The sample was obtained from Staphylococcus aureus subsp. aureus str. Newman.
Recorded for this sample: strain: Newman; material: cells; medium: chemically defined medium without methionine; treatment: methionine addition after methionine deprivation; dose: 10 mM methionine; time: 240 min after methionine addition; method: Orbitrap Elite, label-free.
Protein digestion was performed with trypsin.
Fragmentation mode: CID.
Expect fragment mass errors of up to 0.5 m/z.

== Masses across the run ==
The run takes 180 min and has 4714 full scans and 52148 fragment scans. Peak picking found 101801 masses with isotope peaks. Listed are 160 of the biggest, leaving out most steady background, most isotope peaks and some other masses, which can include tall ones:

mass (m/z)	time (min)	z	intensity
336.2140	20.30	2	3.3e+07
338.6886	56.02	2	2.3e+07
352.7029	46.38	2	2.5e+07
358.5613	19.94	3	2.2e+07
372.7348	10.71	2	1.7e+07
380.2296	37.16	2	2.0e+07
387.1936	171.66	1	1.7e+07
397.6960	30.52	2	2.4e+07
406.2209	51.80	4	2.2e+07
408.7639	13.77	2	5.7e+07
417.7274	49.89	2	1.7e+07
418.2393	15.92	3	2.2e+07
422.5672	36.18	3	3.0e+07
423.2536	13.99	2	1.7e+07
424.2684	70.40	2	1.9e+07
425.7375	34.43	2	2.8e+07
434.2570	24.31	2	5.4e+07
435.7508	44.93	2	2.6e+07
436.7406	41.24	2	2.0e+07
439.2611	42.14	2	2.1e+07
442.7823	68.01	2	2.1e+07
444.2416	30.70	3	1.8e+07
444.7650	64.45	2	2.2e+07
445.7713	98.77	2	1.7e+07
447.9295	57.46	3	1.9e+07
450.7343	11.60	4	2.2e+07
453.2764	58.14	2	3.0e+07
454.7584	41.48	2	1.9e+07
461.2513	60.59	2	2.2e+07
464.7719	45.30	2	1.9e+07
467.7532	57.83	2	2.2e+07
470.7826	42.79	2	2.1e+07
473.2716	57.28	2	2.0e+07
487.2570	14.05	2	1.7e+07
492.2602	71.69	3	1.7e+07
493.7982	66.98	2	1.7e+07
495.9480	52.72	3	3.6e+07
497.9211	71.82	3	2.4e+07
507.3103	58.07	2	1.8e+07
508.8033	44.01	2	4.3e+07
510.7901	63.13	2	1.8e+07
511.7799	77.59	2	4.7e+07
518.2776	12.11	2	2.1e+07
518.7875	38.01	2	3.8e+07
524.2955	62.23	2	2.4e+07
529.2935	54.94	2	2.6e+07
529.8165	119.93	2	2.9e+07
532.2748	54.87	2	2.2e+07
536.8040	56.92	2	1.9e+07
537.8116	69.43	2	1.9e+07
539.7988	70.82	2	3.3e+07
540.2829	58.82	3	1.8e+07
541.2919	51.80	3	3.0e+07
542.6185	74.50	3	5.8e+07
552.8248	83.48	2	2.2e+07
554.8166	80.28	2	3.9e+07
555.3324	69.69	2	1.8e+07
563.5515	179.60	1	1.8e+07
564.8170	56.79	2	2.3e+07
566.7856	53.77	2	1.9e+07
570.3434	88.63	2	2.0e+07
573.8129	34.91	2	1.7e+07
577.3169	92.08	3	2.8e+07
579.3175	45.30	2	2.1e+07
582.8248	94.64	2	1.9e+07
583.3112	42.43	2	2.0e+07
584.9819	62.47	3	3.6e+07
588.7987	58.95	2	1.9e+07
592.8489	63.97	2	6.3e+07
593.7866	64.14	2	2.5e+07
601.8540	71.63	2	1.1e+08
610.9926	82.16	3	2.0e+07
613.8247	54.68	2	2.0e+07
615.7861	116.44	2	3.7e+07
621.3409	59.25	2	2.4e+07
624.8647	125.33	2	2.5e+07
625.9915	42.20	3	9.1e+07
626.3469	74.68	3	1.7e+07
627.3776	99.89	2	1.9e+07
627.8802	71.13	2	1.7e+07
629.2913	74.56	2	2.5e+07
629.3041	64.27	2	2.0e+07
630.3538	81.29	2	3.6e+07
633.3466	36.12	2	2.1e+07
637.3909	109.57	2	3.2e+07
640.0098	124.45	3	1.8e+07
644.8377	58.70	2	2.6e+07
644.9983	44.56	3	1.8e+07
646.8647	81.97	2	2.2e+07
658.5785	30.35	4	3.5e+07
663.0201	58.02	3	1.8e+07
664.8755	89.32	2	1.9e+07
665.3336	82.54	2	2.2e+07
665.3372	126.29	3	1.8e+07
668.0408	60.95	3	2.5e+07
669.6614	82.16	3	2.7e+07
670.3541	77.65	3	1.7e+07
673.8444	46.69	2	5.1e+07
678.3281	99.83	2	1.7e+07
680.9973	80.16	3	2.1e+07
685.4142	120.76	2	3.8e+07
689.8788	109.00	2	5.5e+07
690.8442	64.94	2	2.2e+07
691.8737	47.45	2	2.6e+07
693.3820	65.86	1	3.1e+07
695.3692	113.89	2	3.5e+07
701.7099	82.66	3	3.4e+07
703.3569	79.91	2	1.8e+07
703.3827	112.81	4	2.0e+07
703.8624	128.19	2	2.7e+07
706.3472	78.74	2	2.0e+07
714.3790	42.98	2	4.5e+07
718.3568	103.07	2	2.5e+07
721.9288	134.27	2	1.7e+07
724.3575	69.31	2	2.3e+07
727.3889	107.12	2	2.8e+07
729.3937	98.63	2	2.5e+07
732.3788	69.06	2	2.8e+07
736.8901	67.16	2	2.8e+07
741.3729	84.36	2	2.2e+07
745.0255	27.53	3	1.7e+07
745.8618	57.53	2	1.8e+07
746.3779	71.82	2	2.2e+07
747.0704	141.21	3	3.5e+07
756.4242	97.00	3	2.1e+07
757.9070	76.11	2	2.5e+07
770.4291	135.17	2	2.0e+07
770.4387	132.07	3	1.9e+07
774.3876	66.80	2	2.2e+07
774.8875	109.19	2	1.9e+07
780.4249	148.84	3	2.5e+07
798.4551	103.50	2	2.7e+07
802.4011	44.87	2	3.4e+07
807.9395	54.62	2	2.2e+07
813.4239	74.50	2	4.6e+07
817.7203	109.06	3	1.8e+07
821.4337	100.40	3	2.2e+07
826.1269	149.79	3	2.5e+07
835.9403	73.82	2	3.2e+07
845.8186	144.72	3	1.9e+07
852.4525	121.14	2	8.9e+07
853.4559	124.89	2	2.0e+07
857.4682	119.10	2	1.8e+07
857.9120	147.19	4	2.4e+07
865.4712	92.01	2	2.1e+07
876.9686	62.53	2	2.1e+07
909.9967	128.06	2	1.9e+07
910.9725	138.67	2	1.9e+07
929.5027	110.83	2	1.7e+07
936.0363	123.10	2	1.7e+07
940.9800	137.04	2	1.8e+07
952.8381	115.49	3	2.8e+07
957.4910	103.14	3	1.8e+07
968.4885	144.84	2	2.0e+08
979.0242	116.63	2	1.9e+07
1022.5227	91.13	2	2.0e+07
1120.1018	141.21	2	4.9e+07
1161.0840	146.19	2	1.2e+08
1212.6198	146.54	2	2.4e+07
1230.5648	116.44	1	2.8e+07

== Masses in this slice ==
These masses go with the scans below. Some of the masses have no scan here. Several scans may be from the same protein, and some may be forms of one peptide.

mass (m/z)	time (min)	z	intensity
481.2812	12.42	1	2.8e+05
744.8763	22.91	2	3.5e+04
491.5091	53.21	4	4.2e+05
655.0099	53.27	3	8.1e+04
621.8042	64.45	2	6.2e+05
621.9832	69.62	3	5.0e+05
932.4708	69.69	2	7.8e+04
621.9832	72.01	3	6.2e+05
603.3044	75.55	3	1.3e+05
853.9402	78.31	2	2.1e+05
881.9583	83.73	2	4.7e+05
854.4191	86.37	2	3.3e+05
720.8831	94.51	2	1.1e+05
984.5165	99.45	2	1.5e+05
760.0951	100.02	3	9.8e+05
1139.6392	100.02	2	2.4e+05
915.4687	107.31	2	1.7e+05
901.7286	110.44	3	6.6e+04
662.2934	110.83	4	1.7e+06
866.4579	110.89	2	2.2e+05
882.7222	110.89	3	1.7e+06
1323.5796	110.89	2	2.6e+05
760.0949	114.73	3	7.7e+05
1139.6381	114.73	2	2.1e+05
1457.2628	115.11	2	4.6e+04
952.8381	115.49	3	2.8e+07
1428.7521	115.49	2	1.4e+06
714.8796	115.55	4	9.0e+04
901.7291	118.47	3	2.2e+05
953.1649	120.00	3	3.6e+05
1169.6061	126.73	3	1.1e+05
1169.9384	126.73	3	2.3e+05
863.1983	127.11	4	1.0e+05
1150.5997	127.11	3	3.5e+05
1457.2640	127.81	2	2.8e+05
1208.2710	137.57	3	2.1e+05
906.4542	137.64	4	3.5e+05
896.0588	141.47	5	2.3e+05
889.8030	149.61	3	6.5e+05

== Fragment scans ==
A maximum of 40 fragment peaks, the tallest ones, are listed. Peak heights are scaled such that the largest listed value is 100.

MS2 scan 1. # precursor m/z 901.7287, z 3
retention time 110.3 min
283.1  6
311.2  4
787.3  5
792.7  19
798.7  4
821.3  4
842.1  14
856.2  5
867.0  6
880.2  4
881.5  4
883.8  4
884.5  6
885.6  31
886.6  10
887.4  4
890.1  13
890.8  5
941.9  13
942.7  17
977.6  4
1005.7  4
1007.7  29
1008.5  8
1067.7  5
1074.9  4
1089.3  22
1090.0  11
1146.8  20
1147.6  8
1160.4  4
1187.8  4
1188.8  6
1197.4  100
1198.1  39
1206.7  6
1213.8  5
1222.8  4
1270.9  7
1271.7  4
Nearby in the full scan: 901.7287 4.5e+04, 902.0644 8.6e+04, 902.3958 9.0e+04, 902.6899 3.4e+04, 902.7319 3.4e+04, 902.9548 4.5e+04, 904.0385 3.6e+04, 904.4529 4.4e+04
Marked peaks: 283.1 (a2), 311.2 (b2), 792.7 (y19-H2O(3+) or y19-NH3(3+)), 821.3 (b6), 842.1 (y13(2+)), 885.6 (y14(2+)), 941.9 (y15(2+)), 1007.7 (y16(2+)), 1089.3 (y17(2+)), 1146.8 (y18(2+)), 1197.4 (y19(2+)), 1222.8 (b19(2+))
Putative peptide: YFTDYMLSYDYDADKGWH[Carbamidomethyl]DLK (20%) or YFTDYMLSYDYD[Carbamidomethyl]ADKGWHDLK (10%) or YFTDYMLSYDYDAD[Carbamidomethyl]KGWHDLK (10%) or YFTDYMLSYD[Carbamidomethyl]YDADKGWHDLK (10%) or something unlisted (50%)
These differ only in where the modification sits.
Protein: Probable branched-chain-amino-acid aminotransferase (ilvE, P63512), if the peptide is right

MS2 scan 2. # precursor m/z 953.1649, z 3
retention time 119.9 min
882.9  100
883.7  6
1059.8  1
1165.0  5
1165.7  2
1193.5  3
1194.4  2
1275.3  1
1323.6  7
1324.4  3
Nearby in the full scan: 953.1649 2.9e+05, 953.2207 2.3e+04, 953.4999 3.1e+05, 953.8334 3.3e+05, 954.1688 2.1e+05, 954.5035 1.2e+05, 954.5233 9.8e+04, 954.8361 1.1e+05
Marked peaks: 882.9 (y25(3+)), 1165.0 (y22(2+)), 1193.5 (y23(2+)), 1323.6 (y25(2+))
Putative peptide: IVPYGPIEISPAAQGVHYGQ[Deamidated]SVFEGLK (25%) or IVPYGPIEISPAAQ[Deamidated]GVHYGQSVFEGLK (25%) or something unlisted (50%)
These differ only in where the modification sits.
Protein: Probable branched-chain-amino-acid aminotransferase (ilvE, P63512), if the peptide is right

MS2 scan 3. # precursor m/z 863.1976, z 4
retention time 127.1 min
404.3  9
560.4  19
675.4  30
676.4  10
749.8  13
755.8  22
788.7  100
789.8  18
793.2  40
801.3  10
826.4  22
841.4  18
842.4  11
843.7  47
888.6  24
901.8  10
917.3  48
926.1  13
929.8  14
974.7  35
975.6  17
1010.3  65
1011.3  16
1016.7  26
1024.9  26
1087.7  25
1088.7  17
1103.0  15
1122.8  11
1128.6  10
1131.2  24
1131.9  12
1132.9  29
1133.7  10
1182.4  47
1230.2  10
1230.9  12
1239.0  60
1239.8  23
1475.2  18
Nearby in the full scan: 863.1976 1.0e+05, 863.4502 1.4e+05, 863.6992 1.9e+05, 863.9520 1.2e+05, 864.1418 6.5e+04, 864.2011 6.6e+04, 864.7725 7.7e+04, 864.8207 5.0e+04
Marked peaks: 404.3 (y3), 560.4 (y5), 675.4 (y6), 676.4 (y6+i), 788.7 (y7), 789.8 (y7+i), 929.8 (b19(2+)), 974.7 (y8), 975.6 (y8+i), 1087.7 (y9), 1088.7 (y9+i), 1132.9 (b22(2+)), 1182.4 (b23(2+)), 1239.0 (b24(2+))
Putative peptide: VAGNYAASLLAQTNANKLGYDQVLWLDGVEQK (90%)
Protein: Probable branched-chain-amino-acid aminotransferase (ilvE, P63512)

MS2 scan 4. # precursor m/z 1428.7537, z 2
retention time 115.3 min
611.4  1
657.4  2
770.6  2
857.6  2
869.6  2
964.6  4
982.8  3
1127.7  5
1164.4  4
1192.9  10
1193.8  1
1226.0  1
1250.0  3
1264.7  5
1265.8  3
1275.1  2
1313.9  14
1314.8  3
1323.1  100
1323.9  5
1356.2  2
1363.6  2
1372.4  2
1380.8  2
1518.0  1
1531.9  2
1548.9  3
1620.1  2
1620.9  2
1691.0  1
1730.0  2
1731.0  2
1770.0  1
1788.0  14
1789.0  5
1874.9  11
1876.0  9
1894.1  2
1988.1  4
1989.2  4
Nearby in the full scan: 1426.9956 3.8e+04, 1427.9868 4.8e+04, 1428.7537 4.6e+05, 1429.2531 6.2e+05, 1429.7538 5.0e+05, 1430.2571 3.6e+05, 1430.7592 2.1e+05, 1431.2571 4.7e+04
Marked peaks: 869.6 (b8), 982.8 (b9), 1127.7 (y10), 1164.4 (y22(2+)), 1192.9 (y23(2+)), 1264.7 (y11), 1265.8 (y11+i), 1313.9 (y25-H2O(2+)), 1323.1 (y25(2+)), 1548.9 (y14), 1620.1 (y15), 1620.9 (y15+i), 1730.0 (b17), 1731.0 (b17+i), 1770.0 (y17-H2O), 1788.0 (y17), 1789.0 (y17+i), 1874.9 (y18), 1876.0 (y18+i), 1988.1 (y19), 1989.2 (y19+i)
Putative peptide: IVPYGPIEISPAAQGVHYGQSVFEGLK (99%)
Protein: Probable branched-chain-amino-acid aminotransferase (ilvE, P63512)

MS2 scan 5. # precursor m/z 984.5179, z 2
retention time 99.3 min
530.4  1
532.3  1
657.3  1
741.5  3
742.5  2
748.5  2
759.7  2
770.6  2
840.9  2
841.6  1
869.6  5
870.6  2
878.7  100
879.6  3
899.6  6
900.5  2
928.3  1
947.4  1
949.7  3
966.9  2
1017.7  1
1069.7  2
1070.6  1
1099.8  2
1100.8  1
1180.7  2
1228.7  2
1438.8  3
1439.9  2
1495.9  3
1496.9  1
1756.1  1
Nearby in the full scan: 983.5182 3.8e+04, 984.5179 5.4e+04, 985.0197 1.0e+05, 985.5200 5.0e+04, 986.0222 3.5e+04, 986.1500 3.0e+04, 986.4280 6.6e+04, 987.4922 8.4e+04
Compared with scan 4, this peptide measures about 888.47 Da lighter. The peaks in common include scan 4's b8. Shifted by that mass, divided by the ion's charge: that scan's y17 to 899.6 (y9 here), y19 to 1099.8 (y11 here), y25(2+) to 878.7 (y17(2+) here).
Marked peaks: 869.6 (b8), 870.6 (b8+i), 878.7 (y17(2+)), 899.6 (y9), 900.5 (y9+i), 1069.7 (b10), 1070.6 (b10+i), 1099.8 (y11), 1100.8 (y11+i), 1438.8 (y14), 1439.9 (y14+i), 1495.9 (y15), 1496.9 (y15+i)
Putative peptide: IVPYGPIEISPAAQGVHYG (99%)
Protein: Probable branched-chain-amino-acid aminotransferase (ilvE, P63512)

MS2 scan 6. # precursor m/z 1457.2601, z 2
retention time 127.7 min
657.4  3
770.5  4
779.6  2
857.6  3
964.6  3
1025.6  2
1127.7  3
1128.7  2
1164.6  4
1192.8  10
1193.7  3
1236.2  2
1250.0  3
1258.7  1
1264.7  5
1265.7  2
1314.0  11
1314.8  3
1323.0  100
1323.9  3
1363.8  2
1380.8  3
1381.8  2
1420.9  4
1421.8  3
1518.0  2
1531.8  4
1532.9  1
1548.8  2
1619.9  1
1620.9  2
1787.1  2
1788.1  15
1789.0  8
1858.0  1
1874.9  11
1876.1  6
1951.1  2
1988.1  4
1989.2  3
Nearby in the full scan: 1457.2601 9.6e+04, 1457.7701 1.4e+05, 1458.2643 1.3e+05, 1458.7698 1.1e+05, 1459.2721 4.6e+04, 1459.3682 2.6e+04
Marked peaks: none made
Putative peptide: no reliable match

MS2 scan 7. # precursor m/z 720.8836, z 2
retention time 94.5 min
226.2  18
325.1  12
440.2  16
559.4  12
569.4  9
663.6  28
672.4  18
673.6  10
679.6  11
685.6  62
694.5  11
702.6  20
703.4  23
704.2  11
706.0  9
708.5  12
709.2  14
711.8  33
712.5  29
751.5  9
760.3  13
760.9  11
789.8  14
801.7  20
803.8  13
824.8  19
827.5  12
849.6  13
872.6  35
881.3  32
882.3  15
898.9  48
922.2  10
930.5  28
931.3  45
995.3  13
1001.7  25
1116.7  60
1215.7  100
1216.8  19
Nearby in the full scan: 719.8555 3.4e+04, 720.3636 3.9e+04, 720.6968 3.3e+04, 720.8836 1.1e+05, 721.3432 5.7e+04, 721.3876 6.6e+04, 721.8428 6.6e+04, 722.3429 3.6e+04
Marked peaks: 226.2 (b2), 325.1 (b3), 440.2 (b4), 559.4 (y5), 569.4 (b5), 663.6 (y12-H2O(2+)), 672.4 (y6), 711.8 (p-H2O(2+)), 751.5 (b7-H2O), 801.7 (y7), 872.6 (y8), 1001.7 (y9), 1116.7 (y10), 1215.7 (y11), 1216.8 (y11+i)
Putative peptide: PQVDEAELLEGLK (99%)
Protein: Probable branched-chain-amino-acid aminotransferase (ilvE, P63512)

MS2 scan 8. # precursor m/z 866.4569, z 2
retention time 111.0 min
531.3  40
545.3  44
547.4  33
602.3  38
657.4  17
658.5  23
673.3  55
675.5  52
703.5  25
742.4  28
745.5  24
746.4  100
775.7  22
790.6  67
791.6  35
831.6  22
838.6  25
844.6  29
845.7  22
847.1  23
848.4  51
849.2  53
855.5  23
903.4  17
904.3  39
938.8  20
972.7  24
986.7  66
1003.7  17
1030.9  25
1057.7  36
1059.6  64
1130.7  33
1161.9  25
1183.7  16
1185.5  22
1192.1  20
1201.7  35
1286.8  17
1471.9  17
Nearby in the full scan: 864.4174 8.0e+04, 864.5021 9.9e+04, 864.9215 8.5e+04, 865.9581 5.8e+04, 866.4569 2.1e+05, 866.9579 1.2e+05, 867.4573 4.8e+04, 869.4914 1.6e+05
Marked peaks: 531.3 (b5), 547.4 (y5), 602.3 (b6), 657.4 (y6-H2O), 658.5 (y6-NH3), 673.3 (b7), 675.5 (y6), 742.4 (b8-H2O), 746.4 (y7), 855.5 (b9-H2O), 972.7 (y9), 986.7 (b10), 1057.7 (b11), 1059.6 (y10), 1130.7 (y11), 1183.7 (y12-H2O), 1185.5 (b12), 1201.7 (y12), 1286.8 (b13), 1471.9 (b15)
Putative peptide: [Delta:H(2)C(2)]-VAGNYAASLLAQTNANK (90%)
Protein: Probable branched-chain-amino-acid aminotransferase (ilvE, P63512)

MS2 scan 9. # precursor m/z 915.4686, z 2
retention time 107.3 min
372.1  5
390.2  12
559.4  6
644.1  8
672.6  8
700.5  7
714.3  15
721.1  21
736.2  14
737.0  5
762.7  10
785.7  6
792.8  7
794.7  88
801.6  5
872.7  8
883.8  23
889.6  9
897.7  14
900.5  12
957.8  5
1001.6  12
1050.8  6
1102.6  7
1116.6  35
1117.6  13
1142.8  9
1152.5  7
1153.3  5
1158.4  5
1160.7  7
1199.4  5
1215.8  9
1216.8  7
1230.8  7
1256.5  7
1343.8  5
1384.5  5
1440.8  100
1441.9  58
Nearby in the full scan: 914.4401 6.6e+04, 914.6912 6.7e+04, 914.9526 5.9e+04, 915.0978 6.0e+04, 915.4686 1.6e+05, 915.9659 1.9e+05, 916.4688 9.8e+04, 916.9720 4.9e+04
Compared with scan 7, the neutral mass is about 389.17 Da heavier. The peaks in common include scan 7's y5, y6, y7, y8, y9, y10 and y11. Moved by the same mass: that scan's b3 to 714.3 (b6 here).
Marked peaks: 372.1 (b3-H2O), 390.2 (b3), 559.4 (y5), 672.6 (y6), 714.3 (b6), 721.1 (y13(2+)), 794.7 (y14(2+)), 801.6 (y7), 872.7 (y8), 1001.6 (y9), 1116.6 (y10), 1117.6 (y10+i), 1158.4 (b10), 1215.8 (y11), 1216.8 (y11+i), 1343.8 (y12), 1440.8 (y13), 1441.9 (y13+i)
Putative peptide: LEM[Oxidation]PQVDEAELLEGLK (99%)
Protein: Probable branched-chain-amino-acid aminotransferase (ilvE, P63512)

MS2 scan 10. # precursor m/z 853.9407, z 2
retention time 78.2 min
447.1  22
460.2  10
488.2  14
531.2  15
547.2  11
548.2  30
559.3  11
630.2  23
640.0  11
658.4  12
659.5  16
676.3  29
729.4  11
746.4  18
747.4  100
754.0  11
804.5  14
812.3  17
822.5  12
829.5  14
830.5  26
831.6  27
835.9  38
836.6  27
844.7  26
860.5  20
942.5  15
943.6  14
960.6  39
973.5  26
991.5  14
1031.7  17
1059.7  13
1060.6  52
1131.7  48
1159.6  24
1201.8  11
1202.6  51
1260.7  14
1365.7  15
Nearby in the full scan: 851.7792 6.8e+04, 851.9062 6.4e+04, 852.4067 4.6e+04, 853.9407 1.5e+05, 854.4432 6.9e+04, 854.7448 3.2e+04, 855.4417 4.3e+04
Marked peaks: 488.2 (b5-NH3), 531.2 (y5-NH3), 548.2 (y5), 559.3 (b6-NH3), 658.4 (y6-H2O), 676.3 (y6), 729.4 (y7-H2O), 747.4 (y7), 804.5 (y16(2+)), 829.5 (b9-H2O), 830.5 (b9-NH3), 860.5 (y8), 942.5 (b10-H2O), 960.6 (b10), 973.5 (y9), 1031.7 (b11), 1060.6 (y10), 1131.7 (y11), 1159.6 (b12), 1202.6 (y12), 1260.7 (b13), 1365.7 (y13)
Putative peptide: VAGNYAASLLAQTNAN[Deamidated]K (60%) or VAGNYAASLLAQTN[Deamidated]ANK (35%)
These differ only in where the modification sits.
Protein: Probable branched-chain-amino-acid aminotransferase (ilvE, P63512)

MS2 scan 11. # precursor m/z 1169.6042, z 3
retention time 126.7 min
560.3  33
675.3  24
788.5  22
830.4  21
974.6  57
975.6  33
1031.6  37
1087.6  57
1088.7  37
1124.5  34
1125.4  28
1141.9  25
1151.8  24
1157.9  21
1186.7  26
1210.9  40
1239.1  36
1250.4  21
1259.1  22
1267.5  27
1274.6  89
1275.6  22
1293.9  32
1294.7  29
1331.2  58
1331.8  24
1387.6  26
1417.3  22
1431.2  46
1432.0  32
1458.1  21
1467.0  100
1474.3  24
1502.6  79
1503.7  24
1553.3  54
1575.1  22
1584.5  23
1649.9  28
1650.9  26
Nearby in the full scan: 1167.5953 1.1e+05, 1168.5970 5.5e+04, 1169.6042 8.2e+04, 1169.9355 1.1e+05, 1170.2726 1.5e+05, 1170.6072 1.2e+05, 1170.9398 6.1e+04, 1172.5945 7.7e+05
Marked peaks: 560.3 (y5), 675.3 (y6), 788.5 (y7), 830.4 (b9-NH3), 974.6 (y8 or y16(2+)), 1031.6 (b11 or y17(2+)), 1087.6 (y9), 1088.7 (y9+i), 1124.5 (y19(2+)), 1186.7 (y10), 1210.9 (b23(2+)), 1239.1 (y21(2+)), 1267.5 (b24(2+)), 1274.6 (y22(2+)), 1387.6 (y24(2+)), 1431.2 (y25(2+)), 1474.3 (b27(2+)), 1502.6 (b28(2+)), 1649.9 (y14), 1650.9 (y14+i)
Putative peptide: VAGNYAASLLAQTNANK[Carbamidomethyl]LGYDQVLWLDGVEQK (25%) or VAGNYAASLLAQTNANKLGYD[Carbamidomethyl]QVLWLDGVEQK (10%) or something unlisted (65%)
These differ only in where the modification sits.
Protein: Probable branched-chain-amino-acid aminotransferase (ilvE, P63512), if the peptide is right

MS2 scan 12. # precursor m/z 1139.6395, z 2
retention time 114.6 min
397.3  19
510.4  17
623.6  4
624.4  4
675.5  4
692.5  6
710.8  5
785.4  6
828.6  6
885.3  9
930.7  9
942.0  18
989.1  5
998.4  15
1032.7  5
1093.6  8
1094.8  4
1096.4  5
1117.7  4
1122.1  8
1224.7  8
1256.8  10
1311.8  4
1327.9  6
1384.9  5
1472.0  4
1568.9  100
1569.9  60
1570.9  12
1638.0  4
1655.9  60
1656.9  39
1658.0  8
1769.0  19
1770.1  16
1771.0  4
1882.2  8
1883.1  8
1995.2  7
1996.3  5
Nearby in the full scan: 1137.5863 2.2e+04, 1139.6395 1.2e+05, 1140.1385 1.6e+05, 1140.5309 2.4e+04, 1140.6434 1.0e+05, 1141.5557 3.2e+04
Marked peaks: 397.3 (b3), 510.4 (b4), 623.6 (b5), 692.5 (b6-H2O), 710.8 (b6), 828.6 (y16(2+)), 885.3 (y17(2+)), 930.7 (y9), 989.1 (y19-H2O(2+)), 998.4 (y19(2+)), 1093.6 (y10), 1094.8 (y10+i), 1256.8 (y11), 1327.9 (y12), 1384.9 (y13), 1472.0 (y14), 1568.9 (y15), 1569.9 (y15+i), 1638.0 (y16-H2O), 1655.9 (y16), 1656.9 (y16+i), 1769.0 (y17), 1770.1 (y17+i), 1882.2 (y18), 1883.1 (y18+i), 1995.2 (y19), 1996.3 (y19+i)
Putative peptide: [Carbamidomethyl]-LLIILSPSGAYYGGETLKPTK (70%) or something unlisted (30%)
Protein: Probable branched-chain-amino-acid aminotransferase (ilvE, P63512), if the peptide is right

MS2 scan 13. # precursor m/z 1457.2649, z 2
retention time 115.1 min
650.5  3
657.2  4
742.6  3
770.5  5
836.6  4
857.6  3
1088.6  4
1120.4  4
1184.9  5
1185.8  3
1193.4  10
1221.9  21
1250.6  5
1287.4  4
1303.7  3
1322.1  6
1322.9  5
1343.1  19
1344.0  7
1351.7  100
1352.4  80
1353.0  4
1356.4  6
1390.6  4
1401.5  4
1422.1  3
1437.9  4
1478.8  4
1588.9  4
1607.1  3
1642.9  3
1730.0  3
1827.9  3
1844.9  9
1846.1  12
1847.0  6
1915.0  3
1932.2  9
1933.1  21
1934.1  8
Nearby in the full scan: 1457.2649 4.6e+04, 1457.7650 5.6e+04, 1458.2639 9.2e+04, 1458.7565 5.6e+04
Marked peaks: 650.5 (y5), 836.6 (y7), 1184.9 (y10), 1185.8 (y10+i), 1303.7 (y11-H2O), 1322.1 (y11), 1322.9 (y11+i), 1588.9 (y14-NH3), 1844.9 (y17), 1846.1 (y17+i), 1932.2 (y18), 1933.1 (b19-NH3), 1934.1 (b19-NH3+i)
Putative peptide: IVPYGPIEISPAAQGVHYGQSVFE[Carbamidomethyl]GLK (30%) or IVPYGPIEISPAAQGVHYGQSVFEGLK[Carbamidomethyl] (5%) or something unlisted (65%)
These differ only in where the modification sits.
Protein: Probable branched-chain-amino-acid aminotransferase (ilvE, P63512), if the peptide is right

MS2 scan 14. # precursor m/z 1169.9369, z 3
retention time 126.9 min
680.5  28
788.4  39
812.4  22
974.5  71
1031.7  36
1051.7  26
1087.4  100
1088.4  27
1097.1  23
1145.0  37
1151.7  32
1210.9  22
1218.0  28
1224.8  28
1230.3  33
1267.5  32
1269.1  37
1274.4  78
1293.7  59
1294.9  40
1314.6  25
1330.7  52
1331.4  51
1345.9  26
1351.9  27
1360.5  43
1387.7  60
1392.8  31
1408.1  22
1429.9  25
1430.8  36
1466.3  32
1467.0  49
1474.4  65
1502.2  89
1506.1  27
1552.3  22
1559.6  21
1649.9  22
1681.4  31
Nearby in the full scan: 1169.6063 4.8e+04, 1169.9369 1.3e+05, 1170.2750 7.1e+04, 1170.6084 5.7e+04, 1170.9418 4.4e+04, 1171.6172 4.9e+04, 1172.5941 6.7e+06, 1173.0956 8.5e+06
Against scan 3, the neutral mass is about 58.03 Da heavier. Recurring here: scan 3's y7, y8 and y9.
Marked peaks: 788.4 (y7), 974.5 (y8), 1087.4 (y9), 1088.4 (y9+i), 1210.9 (b23(2+)), 1267.5 (b24(2+)), 1274.4 (y22(2+)), 1314.6 (y11), 1331.4 (y23(2+)), 1351.9 (b25-H2O(2+)), 1360.5 (b25(2+)), 1387.7 (y24(2+)), 1408.1 (b26-H2O(2+)), 1429.9 (y12), 1467.0 (y26(2+)), 1502.2 (y27(2+)), 1559.6 (b16), 1649.9 (y14), 1681.4 (b31(2+))
Putative peptide: VAGNYAASLLAQTNANK[Carboxymethyl]LGYDQVLWLDGVEQK (65%) or something unlisted (35%)
Protein: Probable branched-chain-amino-acid aminotransferase (ilvE, P63512), if the peptide is right

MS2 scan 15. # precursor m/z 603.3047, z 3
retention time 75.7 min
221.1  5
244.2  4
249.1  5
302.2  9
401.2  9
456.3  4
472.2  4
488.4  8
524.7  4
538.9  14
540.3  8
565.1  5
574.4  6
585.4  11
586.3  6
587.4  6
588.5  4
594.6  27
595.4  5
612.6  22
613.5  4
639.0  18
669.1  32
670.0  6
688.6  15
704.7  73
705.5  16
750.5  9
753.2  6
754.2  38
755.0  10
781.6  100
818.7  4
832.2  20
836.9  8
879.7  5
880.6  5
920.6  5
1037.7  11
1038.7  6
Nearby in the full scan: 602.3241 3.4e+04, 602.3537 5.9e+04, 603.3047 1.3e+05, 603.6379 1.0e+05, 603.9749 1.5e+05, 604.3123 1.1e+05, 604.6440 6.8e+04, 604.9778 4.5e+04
Marked peaks: 302.2 (b3), 401.2 (b4), 472.2 (b5), 538.9 (y8(2+)), 585.4 (b6), 612.6 (y9(2+)), 669.1 (y10(2+)), 704.7 (y11(2+)), 754.2 (y12(2+)), 818.7 (y13(2+)), 920.6 (y7)
Putative peptide: DGEVALFRPEEN[Deamidated]FKR (90%)
Protein: Probable branched-chain-amino-acid aminotransferase (ilvE, P63512)

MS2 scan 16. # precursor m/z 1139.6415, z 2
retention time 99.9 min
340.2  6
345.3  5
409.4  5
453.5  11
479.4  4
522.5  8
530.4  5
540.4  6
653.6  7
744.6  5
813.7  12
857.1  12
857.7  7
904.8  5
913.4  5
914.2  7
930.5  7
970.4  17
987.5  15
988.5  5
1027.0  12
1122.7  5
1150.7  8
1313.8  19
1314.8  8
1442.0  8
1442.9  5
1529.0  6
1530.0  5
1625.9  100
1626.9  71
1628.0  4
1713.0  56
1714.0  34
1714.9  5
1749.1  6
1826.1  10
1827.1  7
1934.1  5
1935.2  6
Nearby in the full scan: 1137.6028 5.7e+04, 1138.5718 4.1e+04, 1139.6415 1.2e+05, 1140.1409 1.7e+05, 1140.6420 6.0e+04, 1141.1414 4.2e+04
Marked peaks: 340.2 (b3), 345.3 (y3), 453.5 (b4), 530.4 (y4), 653.6 (b6), 744.6 (y6), 813.7 (y15(2+)), 857.1 (y16(2+)), 904.8 (y17-H2O(2+)), 930.5 (y8), 970.4 (y18(2+)), 987.5 (y9), 988.5 (y9+i), 1027.0 (y19(2+)), 1150.7 (y10), 1313.8 (y11), 1314.8 (y11+i), 1442.0 (y13), 1442.9 (y13+i), 1529.0 (y14), 1530.0 (y14+i), 1625.9 (y15), 1626.9 (y15+i), 1713.0 (y16), 1714.0 (y16+i), 1749.1 (b17), 1826.1 (y17), 1827.1 (y17+i), 1934.1 (b18), 1935.2 (b18+i)
Putative peptide: LLIILSPSGAYYGGETLK[Carbamidomethyl]PTK (90%)
Protein: Probable branched-chain-amino-acid aminotransferase (ilvE, P63512)

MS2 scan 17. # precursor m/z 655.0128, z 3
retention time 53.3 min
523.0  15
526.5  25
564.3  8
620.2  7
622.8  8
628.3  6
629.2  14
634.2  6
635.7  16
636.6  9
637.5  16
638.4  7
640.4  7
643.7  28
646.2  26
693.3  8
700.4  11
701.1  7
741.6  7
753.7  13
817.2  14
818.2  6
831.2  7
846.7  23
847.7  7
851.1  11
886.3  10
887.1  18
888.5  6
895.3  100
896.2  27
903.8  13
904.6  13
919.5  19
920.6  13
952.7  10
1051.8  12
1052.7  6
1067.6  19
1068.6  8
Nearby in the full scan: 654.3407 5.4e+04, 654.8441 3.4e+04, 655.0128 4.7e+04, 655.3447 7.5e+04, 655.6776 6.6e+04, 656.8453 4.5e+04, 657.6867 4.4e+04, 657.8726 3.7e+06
Marked peaks: 523.0 (b9(2+)), 564.3 (y4), 628.3 (b6), 693.3 (y5), 700.4 (b12(2+)), 741.6 (b7), 753.7 (y12(2+)), 831.2 (b14(2+)), 846.7 (y14(2+)), 888.5 (b8), 895.3 (b15(2+)), 919.5 (y7), 920.6 (y7+i)
Putative peptide: RDGEVALFRPEENFKR (99%)
Protein: Probable branched-chain-amino-acid aminotransferase (ilvE, P63512)

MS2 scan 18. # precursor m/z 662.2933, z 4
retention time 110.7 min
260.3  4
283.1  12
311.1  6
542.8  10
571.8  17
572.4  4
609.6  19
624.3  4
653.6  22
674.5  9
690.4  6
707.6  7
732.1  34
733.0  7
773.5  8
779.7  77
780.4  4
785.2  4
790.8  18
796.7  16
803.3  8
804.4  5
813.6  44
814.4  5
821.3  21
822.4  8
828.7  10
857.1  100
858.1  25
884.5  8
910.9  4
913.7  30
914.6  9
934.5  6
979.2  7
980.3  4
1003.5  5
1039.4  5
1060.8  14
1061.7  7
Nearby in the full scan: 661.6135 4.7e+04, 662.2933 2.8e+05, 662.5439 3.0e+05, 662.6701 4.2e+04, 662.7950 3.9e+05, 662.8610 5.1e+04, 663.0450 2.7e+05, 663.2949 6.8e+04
Marked peaks: 260.3 (y2), 283.1 (a2), 311.1 (b2), 542.8 (y13(3+)), 571.8 (y14(3+)), 609.6 (y15(3+)), 674.5 (y11(2+)), 690.4 (b5), 707.6 (y17(3+)), 732.1 (y12(2+) or b11(2+)), 779.7 (y19(3+)), 780.4 (b12-H2O(2+)), 796.7 (b19(3+)), 803.3 (b6-H2O), 804.4 (b6-H2O+i), 813.6 (y13(2+)), 821.3 (b6), 822.4 (b6+i), 828.7 (y20(3+)), 857.1 (y14(2+)), 913.7 (y15(2+)), 934.5 (b7), 979.2 (y16(2+)), 1003.5 (b8-H2O), 1060.8 (y17(2+))
Putative peptide: YFTDYMLSYDYDADKGWHDLK (99%)
Protein: Probable branched-chain-amino-acid aminotransferase (ilvE, P63512)

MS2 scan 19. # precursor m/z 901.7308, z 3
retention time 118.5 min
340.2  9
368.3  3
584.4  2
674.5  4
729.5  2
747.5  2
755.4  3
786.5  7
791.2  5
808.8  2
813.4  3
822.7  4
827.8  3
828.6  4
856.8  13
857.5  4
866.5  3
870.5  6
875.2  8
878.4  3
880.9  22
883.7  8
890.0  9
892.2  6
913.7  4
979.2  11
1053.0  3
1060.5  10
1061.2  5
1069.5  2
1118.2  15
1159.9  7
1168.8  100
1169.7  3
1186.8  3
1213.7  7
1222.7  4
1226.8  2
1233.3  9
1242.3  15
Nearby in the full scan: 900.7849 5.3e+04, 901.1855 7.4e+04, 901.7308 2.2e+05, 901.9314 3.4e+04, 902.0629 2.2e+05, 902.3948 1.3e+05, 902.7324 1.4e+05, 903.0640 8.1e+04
Relative to scan 18, the neutral mass is about 57.03 Da heavier. The peaks in common include scan 18's y11(2+), y13(2+), y14(2+), y15(2+) and y16(2+). Moved by the same mass: that scan's b2 to 368.3, b6 to 878.4.
Marked peaks: 340.2 (a2), 368.3 (b2), 674.5 (y11(2+)), 755.4 (y6), 808.8 (b12-H2O(2+)), 813.4 (y13(2+)), 856.8 (y14(2+)), 866.5 (y7-NH3), 878.4 (b6), 883.7 (y7), 913.7 (y15(2+)), 979.2 (y16(2+)), 1060.5 (y17(2+) or b8-H2O), 1069.5 (y9), 1118.2 (y18(2+)), 1168.8 (y19(2+)), 1222.7 (b19(2+)), 1233.3 (y20-H2O(2+)), 1242.3 (y20(2+))
Putative peptide: [Carbamidomethyl]-YFTDYMLSYDYDADKGWHDLK (80%) or something unlisted (20%)
Protein: Probable branched-chain-amino-acid aminotransferase (ilvE, P63512), if the peptide is right

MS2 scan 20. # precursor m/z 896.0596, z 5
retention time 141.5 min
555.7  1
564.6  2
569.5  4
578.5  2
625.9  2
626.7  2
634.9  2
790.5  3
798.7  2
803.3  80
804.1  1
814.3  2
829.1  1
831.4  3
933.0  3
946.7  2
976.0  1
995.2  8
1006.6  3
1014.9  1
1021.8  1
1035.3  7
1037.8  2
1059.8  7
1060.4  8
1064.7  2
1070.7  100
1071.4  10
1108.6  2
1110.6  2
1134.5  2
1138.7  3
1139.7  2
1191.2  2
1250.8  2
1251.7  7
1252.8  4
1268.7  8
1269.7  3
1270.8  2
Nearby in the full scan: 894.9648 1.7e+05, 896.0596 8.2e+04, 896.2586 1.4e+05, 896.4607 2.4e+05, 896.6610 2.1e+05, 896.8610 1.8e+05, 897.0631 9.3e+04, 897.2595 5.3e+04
Marked peaks: 569.5 (b5), 578.5 (b9(2+)), 634.9 (b10(2+)), 790.5 (y7), 946.7 (y9), 1059.8 (y10), 1070.7 (y30(3+)), 1138.7 (b9-NH3), 1139.7 (b9-NH3+i), 1250.8 (b10-H2O), 1251.7 (b10-NH3), 1252.8 (b10-NH3+i), 1268.7 (b10), 1269.7 (b10+i)
Putative peptide: QLVDIERDWIPEGEGQSLYIRPFVFATEGALGVGASHQYK (45%) or QLVDLERDWIPEGEGQSLYIRPFVFATEGALGVGASHQYK (45%)
These differ only by I and L, which have the same mass.
Protein: Probable branched-chain-amino-acid aminotransferase (ilvE, P63512)

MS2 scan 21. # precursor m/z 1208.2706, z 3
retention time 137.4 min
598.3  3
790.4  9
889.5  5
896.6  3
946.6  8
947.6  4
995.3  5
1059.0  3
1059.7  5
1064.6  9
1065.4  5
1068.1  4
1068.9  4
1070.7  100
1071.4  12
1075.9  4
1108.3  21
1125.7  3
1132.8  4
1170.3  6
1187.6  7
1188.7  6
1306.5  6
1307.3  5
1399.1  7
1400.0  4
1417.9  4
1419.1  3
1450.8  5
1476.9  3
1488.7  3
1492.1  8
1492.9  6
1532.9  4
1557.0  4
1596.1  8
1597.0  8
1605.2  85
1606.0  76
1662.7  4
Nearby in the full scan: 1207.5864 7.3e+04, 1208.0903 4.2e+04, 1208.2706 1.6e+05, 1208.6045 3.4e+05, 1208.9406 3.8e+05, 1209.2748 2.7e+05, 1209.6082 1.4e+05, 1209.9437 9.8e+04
Marked peaks: 790.4 (y7), 889.5 (y8), 946.6 (y9), 947.6 (y9+i), 1064.6 (y30-H2O(3+) or y30-NH3(3+)), 1070.7 (y30(3+)), 1108.3 (y31(3+)), 1187.6 (y12), 1188.7 (y12+i), 1306.5 (y24(2+)), 1399.1 (y26(2+)), 1492.1 (y28(2+)), 1596.1 (y30-H2O(2+)), 1605.2 (y30(2+))
Putative peptide: DWIPEGEGQSLYIRPFVFATEGALGVGASHQYK (90%)
Protein: Probable branched-chain-amino-acid aminotransferase (ilvE, P63512)

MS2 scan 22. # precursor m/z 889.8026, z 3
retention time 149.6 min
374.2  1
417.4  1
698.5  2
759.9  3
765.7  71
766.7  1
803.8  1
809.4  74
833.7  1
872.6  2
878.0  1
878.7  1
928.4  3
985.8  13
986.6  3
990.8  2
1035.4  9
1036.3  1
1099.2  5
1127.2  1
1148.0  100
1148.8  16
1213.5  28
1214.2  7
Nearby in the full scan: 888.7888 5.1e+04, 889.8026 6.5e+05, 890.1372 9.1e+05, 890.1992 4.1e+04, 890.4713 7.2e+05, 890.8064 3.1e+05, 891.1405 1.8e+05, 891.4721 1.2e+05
Marked peaks: 698.5 (b6), 765.7 (y20(3+)), 809.4 (y21(3+)), 872.6 (y7), 928.4 (y16(2+)), 985.8 (y17(2+)), 1035.4 (y18(2+)), 1099.2 (y19(2+)), 1148.0 (y20(2+)), 1213.5 (y21(2+))
Putative peptide: LEMPQVDEAELLEGLKQLVDIER (45%) or LEMPQVDEAELLEGLKQLVDLER (45%)
These differ only by I and L, which have the same mass.
Protein: Probable branched-chain-amino-acid aminotransferase (ilvE, P63512)

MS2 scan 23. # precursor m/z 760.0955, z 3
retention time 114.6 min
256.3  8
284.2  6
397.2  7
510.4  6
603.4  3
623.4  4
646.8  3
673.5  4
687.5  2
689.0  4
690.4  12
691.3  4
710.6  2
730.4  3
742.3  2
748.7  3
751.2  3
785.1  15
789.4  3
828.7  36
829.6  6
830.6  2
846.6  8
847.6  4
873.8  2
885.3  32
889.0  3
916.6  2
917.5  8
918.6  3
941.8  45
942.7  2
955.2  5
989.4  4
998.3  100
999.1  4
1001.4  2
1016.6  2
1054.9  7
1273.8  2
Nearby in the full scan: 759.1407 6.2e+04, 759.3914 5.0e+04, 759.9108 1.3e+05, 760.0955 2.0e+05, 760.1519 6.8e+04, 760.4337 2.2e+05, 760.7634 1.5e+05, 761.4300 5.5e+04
Marked peaks: 256.3 (a2), 284.2 (b2), 397.2 (b3), 510.4 (b4), 623.4 (b5), 687.5 (y6), 710.6 (b6), 785.1 (y15(2+)), 828.7 (y16(2+)), 846.6 (b16(2+)), 885.3 (y17(2+)), 941.8 (y18(2+)), 998.3 (y19(2+))
Putative peptide: [Carbamidomethyl]-LLIILSPSGAYYGGETLKPTK (35%) or something unlisted (65%)
Protein: Probable branched-chain-amino-acid aminotransferase (ilvE, P63512), if the peptide is right

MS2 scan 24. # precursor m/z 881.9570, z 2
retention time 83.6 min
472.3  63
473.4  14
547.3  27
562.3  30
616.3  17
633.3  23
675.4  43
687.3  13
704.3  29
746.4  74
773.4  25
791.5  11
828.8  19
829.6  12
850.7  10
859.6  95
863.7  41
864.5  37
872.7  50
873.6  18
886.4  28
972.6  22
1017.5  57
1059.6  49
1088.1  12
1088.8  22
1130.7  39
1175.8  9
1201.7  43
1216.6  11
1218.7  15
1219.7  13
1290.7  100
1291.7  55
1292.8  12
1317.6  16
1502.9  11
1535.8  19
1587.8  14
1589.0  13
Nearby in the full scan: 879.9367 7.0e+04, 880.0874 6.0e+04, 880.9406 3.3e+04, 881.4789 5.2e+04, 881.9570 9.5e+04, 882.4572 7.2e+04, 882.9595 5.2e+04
Relative to scan 8, this peptide measures about 31.00 Da heavier. Recurring here: that scan's y5, y6, y7, y9, y10, y11 and y12. Moved by the same mass: that scan's b5 to 562.3, b6 to 633.3, b7 to 704.3, b10 to 1017.5, b11 to 1088.8.
Marked peaks: 547.3 (y5), 562.3 (b5), 616.3 (b6-NH3), 633.3 (b6), 675.4 (y6), 687.3 (b7-NH3), 704.3 (b7), 746.4 (y7), 773.4 (b8-H2O), 791.5 (b8), 859.6 (y8), 872.7 (p-H2O(2+)), 886.4 (b9-H2O), 972.6 (y9), 1017.5 (b10), 1059.6 (y10), 1088.8 (b11), 1130.7 (y11), 1201.7 (y12), 1216.6 (b12), 1317.6 (b13), 1502.9 (b15), 1535.8 (y15)
Putative peptide: [Carbamidomethyl]-VAGNYAASLLAQTNANK (65%) or something unlisted (35%)
Protein: Probable branched-chain-amino-acid aminotransferase (ilvE, P63512), if the peptide is right

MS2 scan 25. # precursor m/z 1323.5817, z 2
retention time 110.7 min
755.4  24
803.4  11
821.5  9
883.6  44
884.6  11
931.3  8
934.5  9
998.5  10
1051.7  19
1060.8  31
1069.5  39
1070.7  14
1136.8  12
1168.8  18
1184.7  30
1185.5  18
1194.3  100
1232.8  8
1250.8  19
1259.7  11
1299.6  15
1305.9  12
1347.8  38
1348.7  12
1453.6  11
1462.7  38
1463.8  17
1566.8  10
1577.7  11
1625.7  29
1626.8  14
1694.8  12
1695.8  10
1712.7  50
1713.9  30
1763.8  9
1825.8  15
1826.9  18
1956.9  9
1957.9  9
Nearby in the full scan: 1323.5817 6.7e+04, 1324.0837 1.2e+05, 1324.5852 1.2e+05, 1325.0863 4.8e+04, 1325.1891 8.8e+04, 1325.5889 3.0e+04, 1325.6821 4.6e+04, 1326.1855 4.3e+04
The same neutral mass as scan 18, at another charge and at about the same time. Shared peaks include scan 18's b6, b7 and y17(2+).
Marked peaks: 755.4 (y6), 803.4 (b6-H2O), 821.5 (b6), 883.6 (y7), 884.6 (y7+i), 934.5 (b7), 998.5 (y8), 1051.7 (y17-H2O(2+) or y9-H2O), 1060.8 (y17(2+)), 1069.5 (y9), 1070.7 (y9+i), 1136.8 (b18(2+)), 1168.8 (y19(2+)), 1184.7 (y10 or b9), 1194.3 (b19(2+)), 1250.8 (b20(2+)), 1299.6 (b10), 1347.8 (y11), 1348.7 (y11+i), 1462.7 (y12), 1463.8 (y12+i), 1577.7 (b12), 1625.7 (y13), 1626.8 (y13+i), 1694.8 (y14-H2O), 1695.8 (y14-H2O+i), 1712.7 (y14), 1713.9 (y14+i), 1763.8 (b14), 1825.8 (y15), 1826.9 (y15+i), 1956.9 (y16), 1957.9 (y16+i)
Putative peptide: YFTDYMLSYDYDADKGWHDLK (99%)
Protein: Probable branched-chain-amino-acid aminotransferase (ilvE, P63512)

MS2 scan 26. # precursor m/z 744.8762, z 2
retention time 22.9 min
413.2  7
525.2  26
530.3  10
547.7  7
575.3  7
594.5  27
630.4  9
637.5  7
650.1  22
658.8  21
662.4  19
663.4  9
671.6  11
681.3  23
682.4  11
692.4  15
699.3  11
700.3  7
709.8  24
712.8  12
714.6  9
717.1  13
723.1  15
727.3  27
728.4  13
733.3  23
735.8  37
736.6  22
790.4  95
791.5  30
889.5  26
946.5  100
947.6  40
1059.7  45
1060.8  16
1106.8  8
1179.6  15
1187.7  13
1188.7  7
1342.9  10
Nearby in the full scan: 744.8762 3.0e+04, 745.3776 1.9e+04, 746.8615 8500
Relative to scan 21, the neutral mass is about 2134.05 Da lighter. Shared peaks include scan 21's y7, y8, y9 and y12.
Marked peaks: 413.2 (b5-NH3), 525.2 (b6-H2O), 530.3 (y10(2+)), 575.3 (y4), 594.5 (y12(2+)), 658.8 (y13(2+)), 662.4 (y5), 663.4 (y5+i), 699.3 (b8), 733.3 (y6), 735.8 (p-H2O(2+)), 790.4 (y7), 791.5 (y7+i), 889.5 (y8), 946.5 (y9), 947.6 (y9+i), 1059.7 (y10), 1060.8 (y10+i), 1179.6 (b13), 1187.7 (y12), 1188.7 (y12+i)
Putative peptide: ATEGALGVGASHQYK (99%)
Protein: Probable branched-chain-amino-acid aminotransferase (ilvE, P63512)

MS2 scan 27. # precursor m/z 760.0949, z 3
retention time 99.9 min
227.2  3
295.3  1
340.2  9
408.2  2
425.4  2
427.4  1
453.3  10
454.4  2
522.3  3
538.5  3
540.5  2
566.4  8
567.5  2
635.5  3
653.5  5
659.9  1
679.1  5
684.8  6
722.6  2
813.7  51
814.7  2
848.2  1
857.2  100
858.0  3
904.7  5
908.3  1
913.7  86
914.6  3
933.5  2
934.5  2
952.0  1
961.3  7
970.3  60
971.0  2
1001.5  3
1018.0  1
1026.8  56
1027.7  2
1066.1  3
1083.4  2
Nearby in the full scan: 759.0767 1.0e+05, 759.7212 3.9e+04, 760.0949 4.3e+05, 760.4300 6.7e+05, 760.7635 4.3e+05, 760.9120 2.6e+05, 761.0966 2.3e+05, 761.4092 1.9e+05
Marked peaks: 227.2 (b2), 340.2 (b3), 425.4 (a4), 453.3 (b4), 454.4 (b4+i), 538.5 (a5), 566.4 (b5), 567.5 (b5+i), 635.5 (b6-H2O), 653.5 (b6), 813.7 (y15(2+)), 857.2 (y16(2+)), 913.7 (y17(2+)), 970.3 (y18(2+)), 1026.8 (y19(2+))
Putative peptide: LLIILSPSGAYYGGETLK[Carbamidomethyl]PTK (25%) or LLIILSPSGAYYGGE[Carbamidomethyl]TLKPTK (10%) or something unlisted (65%)
These differ only in where the modification sits.
Protein: Probable branched-chain-amino-acid aminotransferase (ilvE, P63512), if the peptide is right

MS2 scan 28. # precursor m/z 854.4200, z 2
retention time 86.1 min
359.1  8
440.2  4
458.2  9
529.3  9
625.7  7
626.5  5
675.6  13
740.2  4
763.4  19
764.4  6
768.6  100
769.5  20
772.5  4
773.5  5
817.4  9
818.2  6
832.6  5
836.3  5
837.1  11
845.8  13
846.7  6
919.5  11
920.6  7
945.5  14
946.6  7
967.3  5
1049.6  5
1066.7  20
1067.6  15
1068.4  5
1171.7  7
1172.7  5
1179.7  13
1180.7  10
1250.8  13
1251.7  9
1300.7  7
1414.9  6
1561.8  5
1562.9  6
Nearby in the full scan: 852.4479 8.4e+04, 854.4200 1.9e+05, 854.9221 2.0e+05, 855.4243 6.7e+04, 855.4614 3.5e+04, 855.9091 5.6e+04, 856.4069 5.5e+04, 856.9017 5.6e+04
Marked peaks: 359.1 (b3), 440.2 (b4-H2O), 458.2 (b4), 529.3 (b5), 675.6 (y11(2+)), 740.2 (y12(2+)), 763.4 (y6), 764.4 (y6+i), 768.6 (y13(2+)), 919.5 (y7), 920.6 (y7+i), 945.5 (b8), 946.6 (b8+i), 1049.6 (y8-NH3), 1066.7 (y8), 1067.6 (y8+i), 1171.7 (b10), 1172.7 (b10+i), 1179.7 (y9), 1180.7 (y9+i), 1250.8 (y10), 1251.7 (y10+i), 1300.7 (b11), 1414.9 (b12), 1561.8 (b13)
Putative peptide: [Carbamidomethyl]-DGEVALFRPEENFK (75%) or D[Carbamidomethyl]GEVALFRPEENFK (15%)
These differ only in where the modification sits.
Protein: Probable branched-chain-amino-acid aminotransferase (ilvE, P63512)

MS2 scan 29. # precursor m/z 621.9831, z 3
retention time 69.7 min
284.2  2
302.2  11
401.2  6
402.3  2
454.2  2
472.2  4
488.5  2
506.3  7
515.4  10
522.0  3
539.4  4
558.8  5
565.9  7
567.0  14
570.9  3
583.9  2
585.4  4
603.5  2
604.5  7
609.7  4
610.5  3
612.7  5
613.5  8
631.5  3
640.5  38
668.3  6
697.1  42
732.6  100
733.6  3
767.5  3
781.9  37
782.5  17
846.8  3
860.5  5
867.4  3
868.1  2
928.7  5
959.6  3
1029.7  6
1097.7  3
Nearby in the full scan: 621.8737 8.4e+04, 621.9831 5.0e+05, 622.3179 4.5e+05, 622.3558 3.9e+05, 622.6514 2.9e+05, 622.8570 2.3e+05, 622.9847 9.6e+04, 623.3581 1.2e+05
Relative to scan 15, the neutral mass is about 56.04 Da heavier. The peaks in common include that scan's b3, b4, b5 and b6. Moved by the same mass, divided by the ion's charge: scan 15's y8(2+) to 567.0, y9(2+) to 640.5, y10(2+) to 697.1, y11(2+) to 732.6, y12(2+) to 781.9.
Marked peaks: 284.2 (b3-H2O), 302.2 (b3), 401.2 (b4), 402.3 (b4+i), 454.2 (b5-H2O), 472.2 (b5), 567.0 (y8(2+)), 585.4 (b6), 603.5 (y4-H2O), 613.5 (b11-H2O(2+)), 640.5 (y9(2+)), 697.1 (y10(2+)), 732.6 (y11(2+)), 781.9 (y12(2+))
Putative peptide: DGEVALFRPEENFK[Carbamidomethyl]R (55%) or DGEVALFRPEE[Carbamidomethyl]NFKR (10%) or DGEVALFRPE[Carbamidomethyl]ENFKR (5%) or something unlisted (30%)
These differ only in where the modification sits.
Protein: Probable branched-chain-amino-acid aminotransferase (ilvE, P63512), if the peptide is right

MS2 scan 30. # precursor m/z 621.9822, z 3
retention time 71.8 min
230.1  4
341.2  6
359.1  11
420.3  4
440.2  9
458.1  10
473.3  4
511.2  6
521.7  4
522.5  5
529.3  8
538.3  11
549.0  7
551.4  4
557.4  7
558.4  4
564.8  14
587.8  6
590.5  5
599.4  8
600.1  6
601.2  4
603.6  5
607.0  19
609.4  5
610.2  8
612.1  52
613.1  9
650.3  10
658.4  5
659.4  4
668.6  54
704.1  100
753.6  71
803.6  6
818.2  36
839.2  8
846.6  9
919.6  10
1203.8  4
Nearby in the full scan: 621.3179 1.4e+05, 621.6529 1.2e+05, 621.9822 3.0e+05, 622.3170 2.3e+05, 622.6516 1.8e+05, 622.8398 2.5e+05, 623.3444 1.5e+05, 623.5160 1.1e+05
Marked peaks: 230.1 (b2), 341.2 (b3-H2O), 359.1 (b3), 440.2 (b4-H2O or y10-H2O(3+)), 458.1 (b4), 473.3 (b8(2+)), 511.2 (b5-H2O), 521.7 (b9(2+)), 529.3 (b5), 538.3 (y8(2+)), 564.8 (y14(3+)), 612.1 (y9(2+)), 668.6 (y10(2+)), 704.1 (y11(2+)), 753.6 (y12(2+)), 818.2 (y13(2+)), 846.6 (y14(2+)), 919.6 (y7)
Putative peptide: D[Carbamidomethyl]GEVALFRPEENFKR (40%) or [Carbamidomethyl]-DGEVALFRPEENFKR (40%) or something unlisted (20%)
These differ only in where the modification sits.
Protein: Probable branched-chain-amino-acid aminotransferase (ilvE, P63512)

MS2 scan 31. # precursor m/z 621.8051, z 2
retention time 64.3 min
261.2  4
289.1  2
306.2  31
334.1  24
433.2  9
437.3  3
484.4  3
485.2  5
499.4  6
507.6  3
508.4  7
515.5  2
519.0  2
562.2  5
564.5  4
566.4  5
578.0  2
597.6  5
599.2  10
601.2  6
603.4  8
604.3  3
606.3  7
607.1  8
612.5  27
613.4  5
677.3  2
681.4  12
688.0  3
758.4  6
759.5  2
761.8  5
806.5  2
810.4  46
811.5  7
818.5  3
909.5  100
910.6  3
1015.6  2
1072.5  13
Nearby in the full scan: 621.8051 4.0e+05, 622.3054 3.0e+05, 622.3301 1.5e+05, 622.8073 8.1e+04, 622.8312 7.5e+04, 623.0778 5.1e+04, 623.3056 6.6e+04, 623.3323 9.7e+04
Marked peaks: 306.2 (a2), 334.1 (b2), 433.2 (b3), 437.3 (y3), 562.2 (b4), 566.4 (y4), 612.5 (p-H2O(2+)), 677.3 (b5), 681.4 (y5), 806.5 (b6), 810.4 (y6), 811.5 (y6+i), 909.5 (y7), 910.6 (y7+i), 1072.5 (y8)
Putative peptide: [Carbamidomethyl]-IYVEDEYVR (80%) or something unlisted (20%)
Protein: Probable branched-chain-amino-acid aminotransferase (ilvE, P63512), if the peptide is right

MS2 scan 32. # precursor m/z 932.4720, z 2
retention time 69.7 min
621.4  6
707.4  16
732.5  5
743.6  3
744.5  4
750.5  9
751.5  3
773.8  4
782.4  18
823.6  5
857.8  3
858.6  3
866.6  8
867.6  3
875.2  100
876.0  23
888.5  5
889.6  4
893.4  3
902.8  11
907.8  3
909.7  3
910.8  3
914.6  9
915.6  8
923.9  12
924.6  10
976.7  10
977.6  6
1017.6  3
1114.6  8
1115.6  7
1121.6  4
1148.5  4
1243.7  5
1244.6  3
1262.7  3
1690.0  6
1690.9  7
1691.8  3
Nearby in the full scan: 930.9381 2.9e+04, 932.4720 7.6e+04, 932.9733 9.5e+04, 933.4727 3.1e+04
Marked peaks: 621.4 (y4), 750.5 (y5), 751.5 (y5+i), 782.4 (y12(2+)), 875.2 (y14(2+)), 888.5 (b8), 923.9 (p-H2O(2+)), 976.7 (y7), 977.6 (y7+i), 1114.6 (b10), 1243.7 (b11), 1244.6 (b11+i), 1262.7 (y9-NH3), 1690.0 (b14), 1690.9 (b14+i)
Putative peptide: DGEVALFRPEENFK[Carbamidomethyl]R (70%) or something unlisted (30%)
Protein: Probable branched-chain-amino-acid aminotransferase (ilvE, P63512), if the peptide is right

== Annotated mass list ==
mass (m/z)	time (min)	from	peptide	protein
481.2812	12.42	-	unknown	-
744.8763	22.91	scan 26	ATEGALGVGASHQYK	ilvE
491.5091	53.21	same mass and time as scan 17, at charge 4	RDGEVALFRPEENFKR	ilvE
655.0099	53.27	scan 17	RDGEVALFRPEENFKR	ilvE
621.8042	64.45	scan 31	[Carbamidomethyl]-IYVEDEYVR (uncertain)	ilvE, if the peptide is right
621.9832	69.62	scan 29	DGEVALFRPEENFK[Carbamidomethyl]R (uncertain)	ilvE, if the peptide is right
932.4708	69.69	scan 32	DGEVALFRPEENFK[Carbamidomethyl]R (uncertain)	ilvE, if the peptide is right
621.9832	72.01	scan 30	D[Carbamidomethyl]GEVALFRPEENFKR (site uncertain)	ilvE
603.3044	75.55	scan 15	DGEVALFRPEEN[Deamidated]FKR	ilvE
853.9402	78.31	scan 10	VAGNYAASLLAQTNAN[Deamidated]K (site uncertain)	ilvE
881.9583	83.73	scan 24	[Carbamidomethyl]-VAGNYAASLLAQTNANK (uncertain)	ilvE, if the peptide is right
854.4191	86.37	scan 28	[Carbamidomethyl]-DGEVALFRPEENFK (site uncertain)	ilvE
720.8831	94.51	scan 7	PQVDEAELLEGLK	ilvE
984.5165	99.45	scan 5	IVPYGPIEISPAAQGVHYG	ilvE
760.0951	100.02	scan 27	LLIILSPSGAYYGGETLK[Carbamidomethyl]PTK (only a guess)	ilvE, if the peptide is right
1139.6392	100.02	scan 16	LLIILSPSGAYYGGETLK[Carbamidomethyl]PTK	ilvE
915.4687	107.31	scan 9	LEM[Oxidation]PQVDEAELLEGLK	ilvE
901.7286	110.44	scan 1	YFTDYMLSYDYDADKGWH[Carbamidomethyl]DLK (only a guess)	ilvE, if the peptide is right
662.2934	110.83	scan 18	YFTDYMLSYDYDADKGWHDLK	ilvE
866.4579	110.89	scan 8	[Delta:H(2)C(2)]-VAGNYAASLLAQTNANK	ilvE
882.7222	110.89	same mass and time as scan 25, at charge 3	YFTDYMLSYDYDADKGWHDLK	ilvE
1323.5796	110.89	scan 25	YFTDYMLSYDYDADKGWHDLK	ilvE
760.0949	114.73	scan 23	[Carbamidomethyl]-LLIILSPSGAYYGGETLKPTK (only a guess)	ilvE, if the peptide is right
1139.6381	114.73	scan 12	[Carbamidomethyl]-LLIILSPSGAYYGGETLKPTK (uncertain)	ilvE, if the peptide is right
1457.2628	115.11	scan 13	IVPYGPIEISPAAQGVHYGQSVFE[Carbamidomethyl]GLK (only a guess)	ilvE, if the peptide is right
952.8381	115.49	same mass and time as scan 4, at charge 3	IVPYGPIEISPAAQGVHYGQSVFEGLK	ilvE
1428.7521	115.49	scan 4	IVPYGPIEISPAAQGVHYGQSVFEGLK	ilvE
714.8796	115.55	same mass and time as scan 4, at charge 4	IVPYGPIEISPAAQGVHYGQSVFEGLK	ilvE
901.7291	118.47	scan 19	[Carbamidomethyl]-YFTDYMLSYDYDADKGWHDLK (uncertain)	ilvE, if the peptide is right
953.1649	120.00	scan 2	IVPYGPIEISPAAQGVHYGQ[Deamidated]SVFEGLK (only a guess)	ilvE, if the peptide is right
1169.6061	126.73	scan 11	VAGNYAASLLAQTNANK[Carbamidomethyl]LGYDQVLWLDGVEQK (only a guess)	ilvE, if the peptide is right
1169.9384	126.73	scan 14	VAGNYAASLLAQTNANK[Carboxymethyl]LGYDQVLWLDGVEQK (uncertain)	ilvE, if the peptide is right
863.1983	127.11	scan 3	VAGNYAASLLAQTNANKLGYDQVLWLDGVEQK	ilvE
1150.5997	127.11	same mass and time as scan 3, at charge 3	VAGNYAASLLAQTNANKLGYDQVLWLDGVEQK	ilvE
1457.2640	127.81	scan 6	unknown	-
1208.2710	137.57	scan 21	DWIPEGEGQSLYIRPFVFATEGALGVGASHQYK	ilvE
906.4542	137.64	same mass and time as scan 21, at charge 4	DWIPEGEGQSLYIRPFVFATEGALGVGASHQYK	ilvE
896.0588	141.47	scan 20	QLVDIERDWIPEGEGQSLYIRPFVFATEGALGVGASHQYK (I or L uncertain)	ilvE
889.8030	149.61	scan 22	LEMPQVDEAELLEGLKQLVDIER (I or L uncertain)	ilvE

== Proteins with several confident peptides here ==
- Scans 3, 4, 5, 7, 8, 9, 10, 15, 16, 17, 18, 20, 21, 22, 25, 26, 28 and 30: 15 peptides of Probable branched-chain-amino-acid aminotransferase (ilvE, P63512). These scans cover residues 27-74, 78-93, 101-177 and 197-228 of its 358 residues. Scans 1, 2, 11, 12, 13, 14, 19, 23, 24, 27, 29, 31 and 32 may belong here too.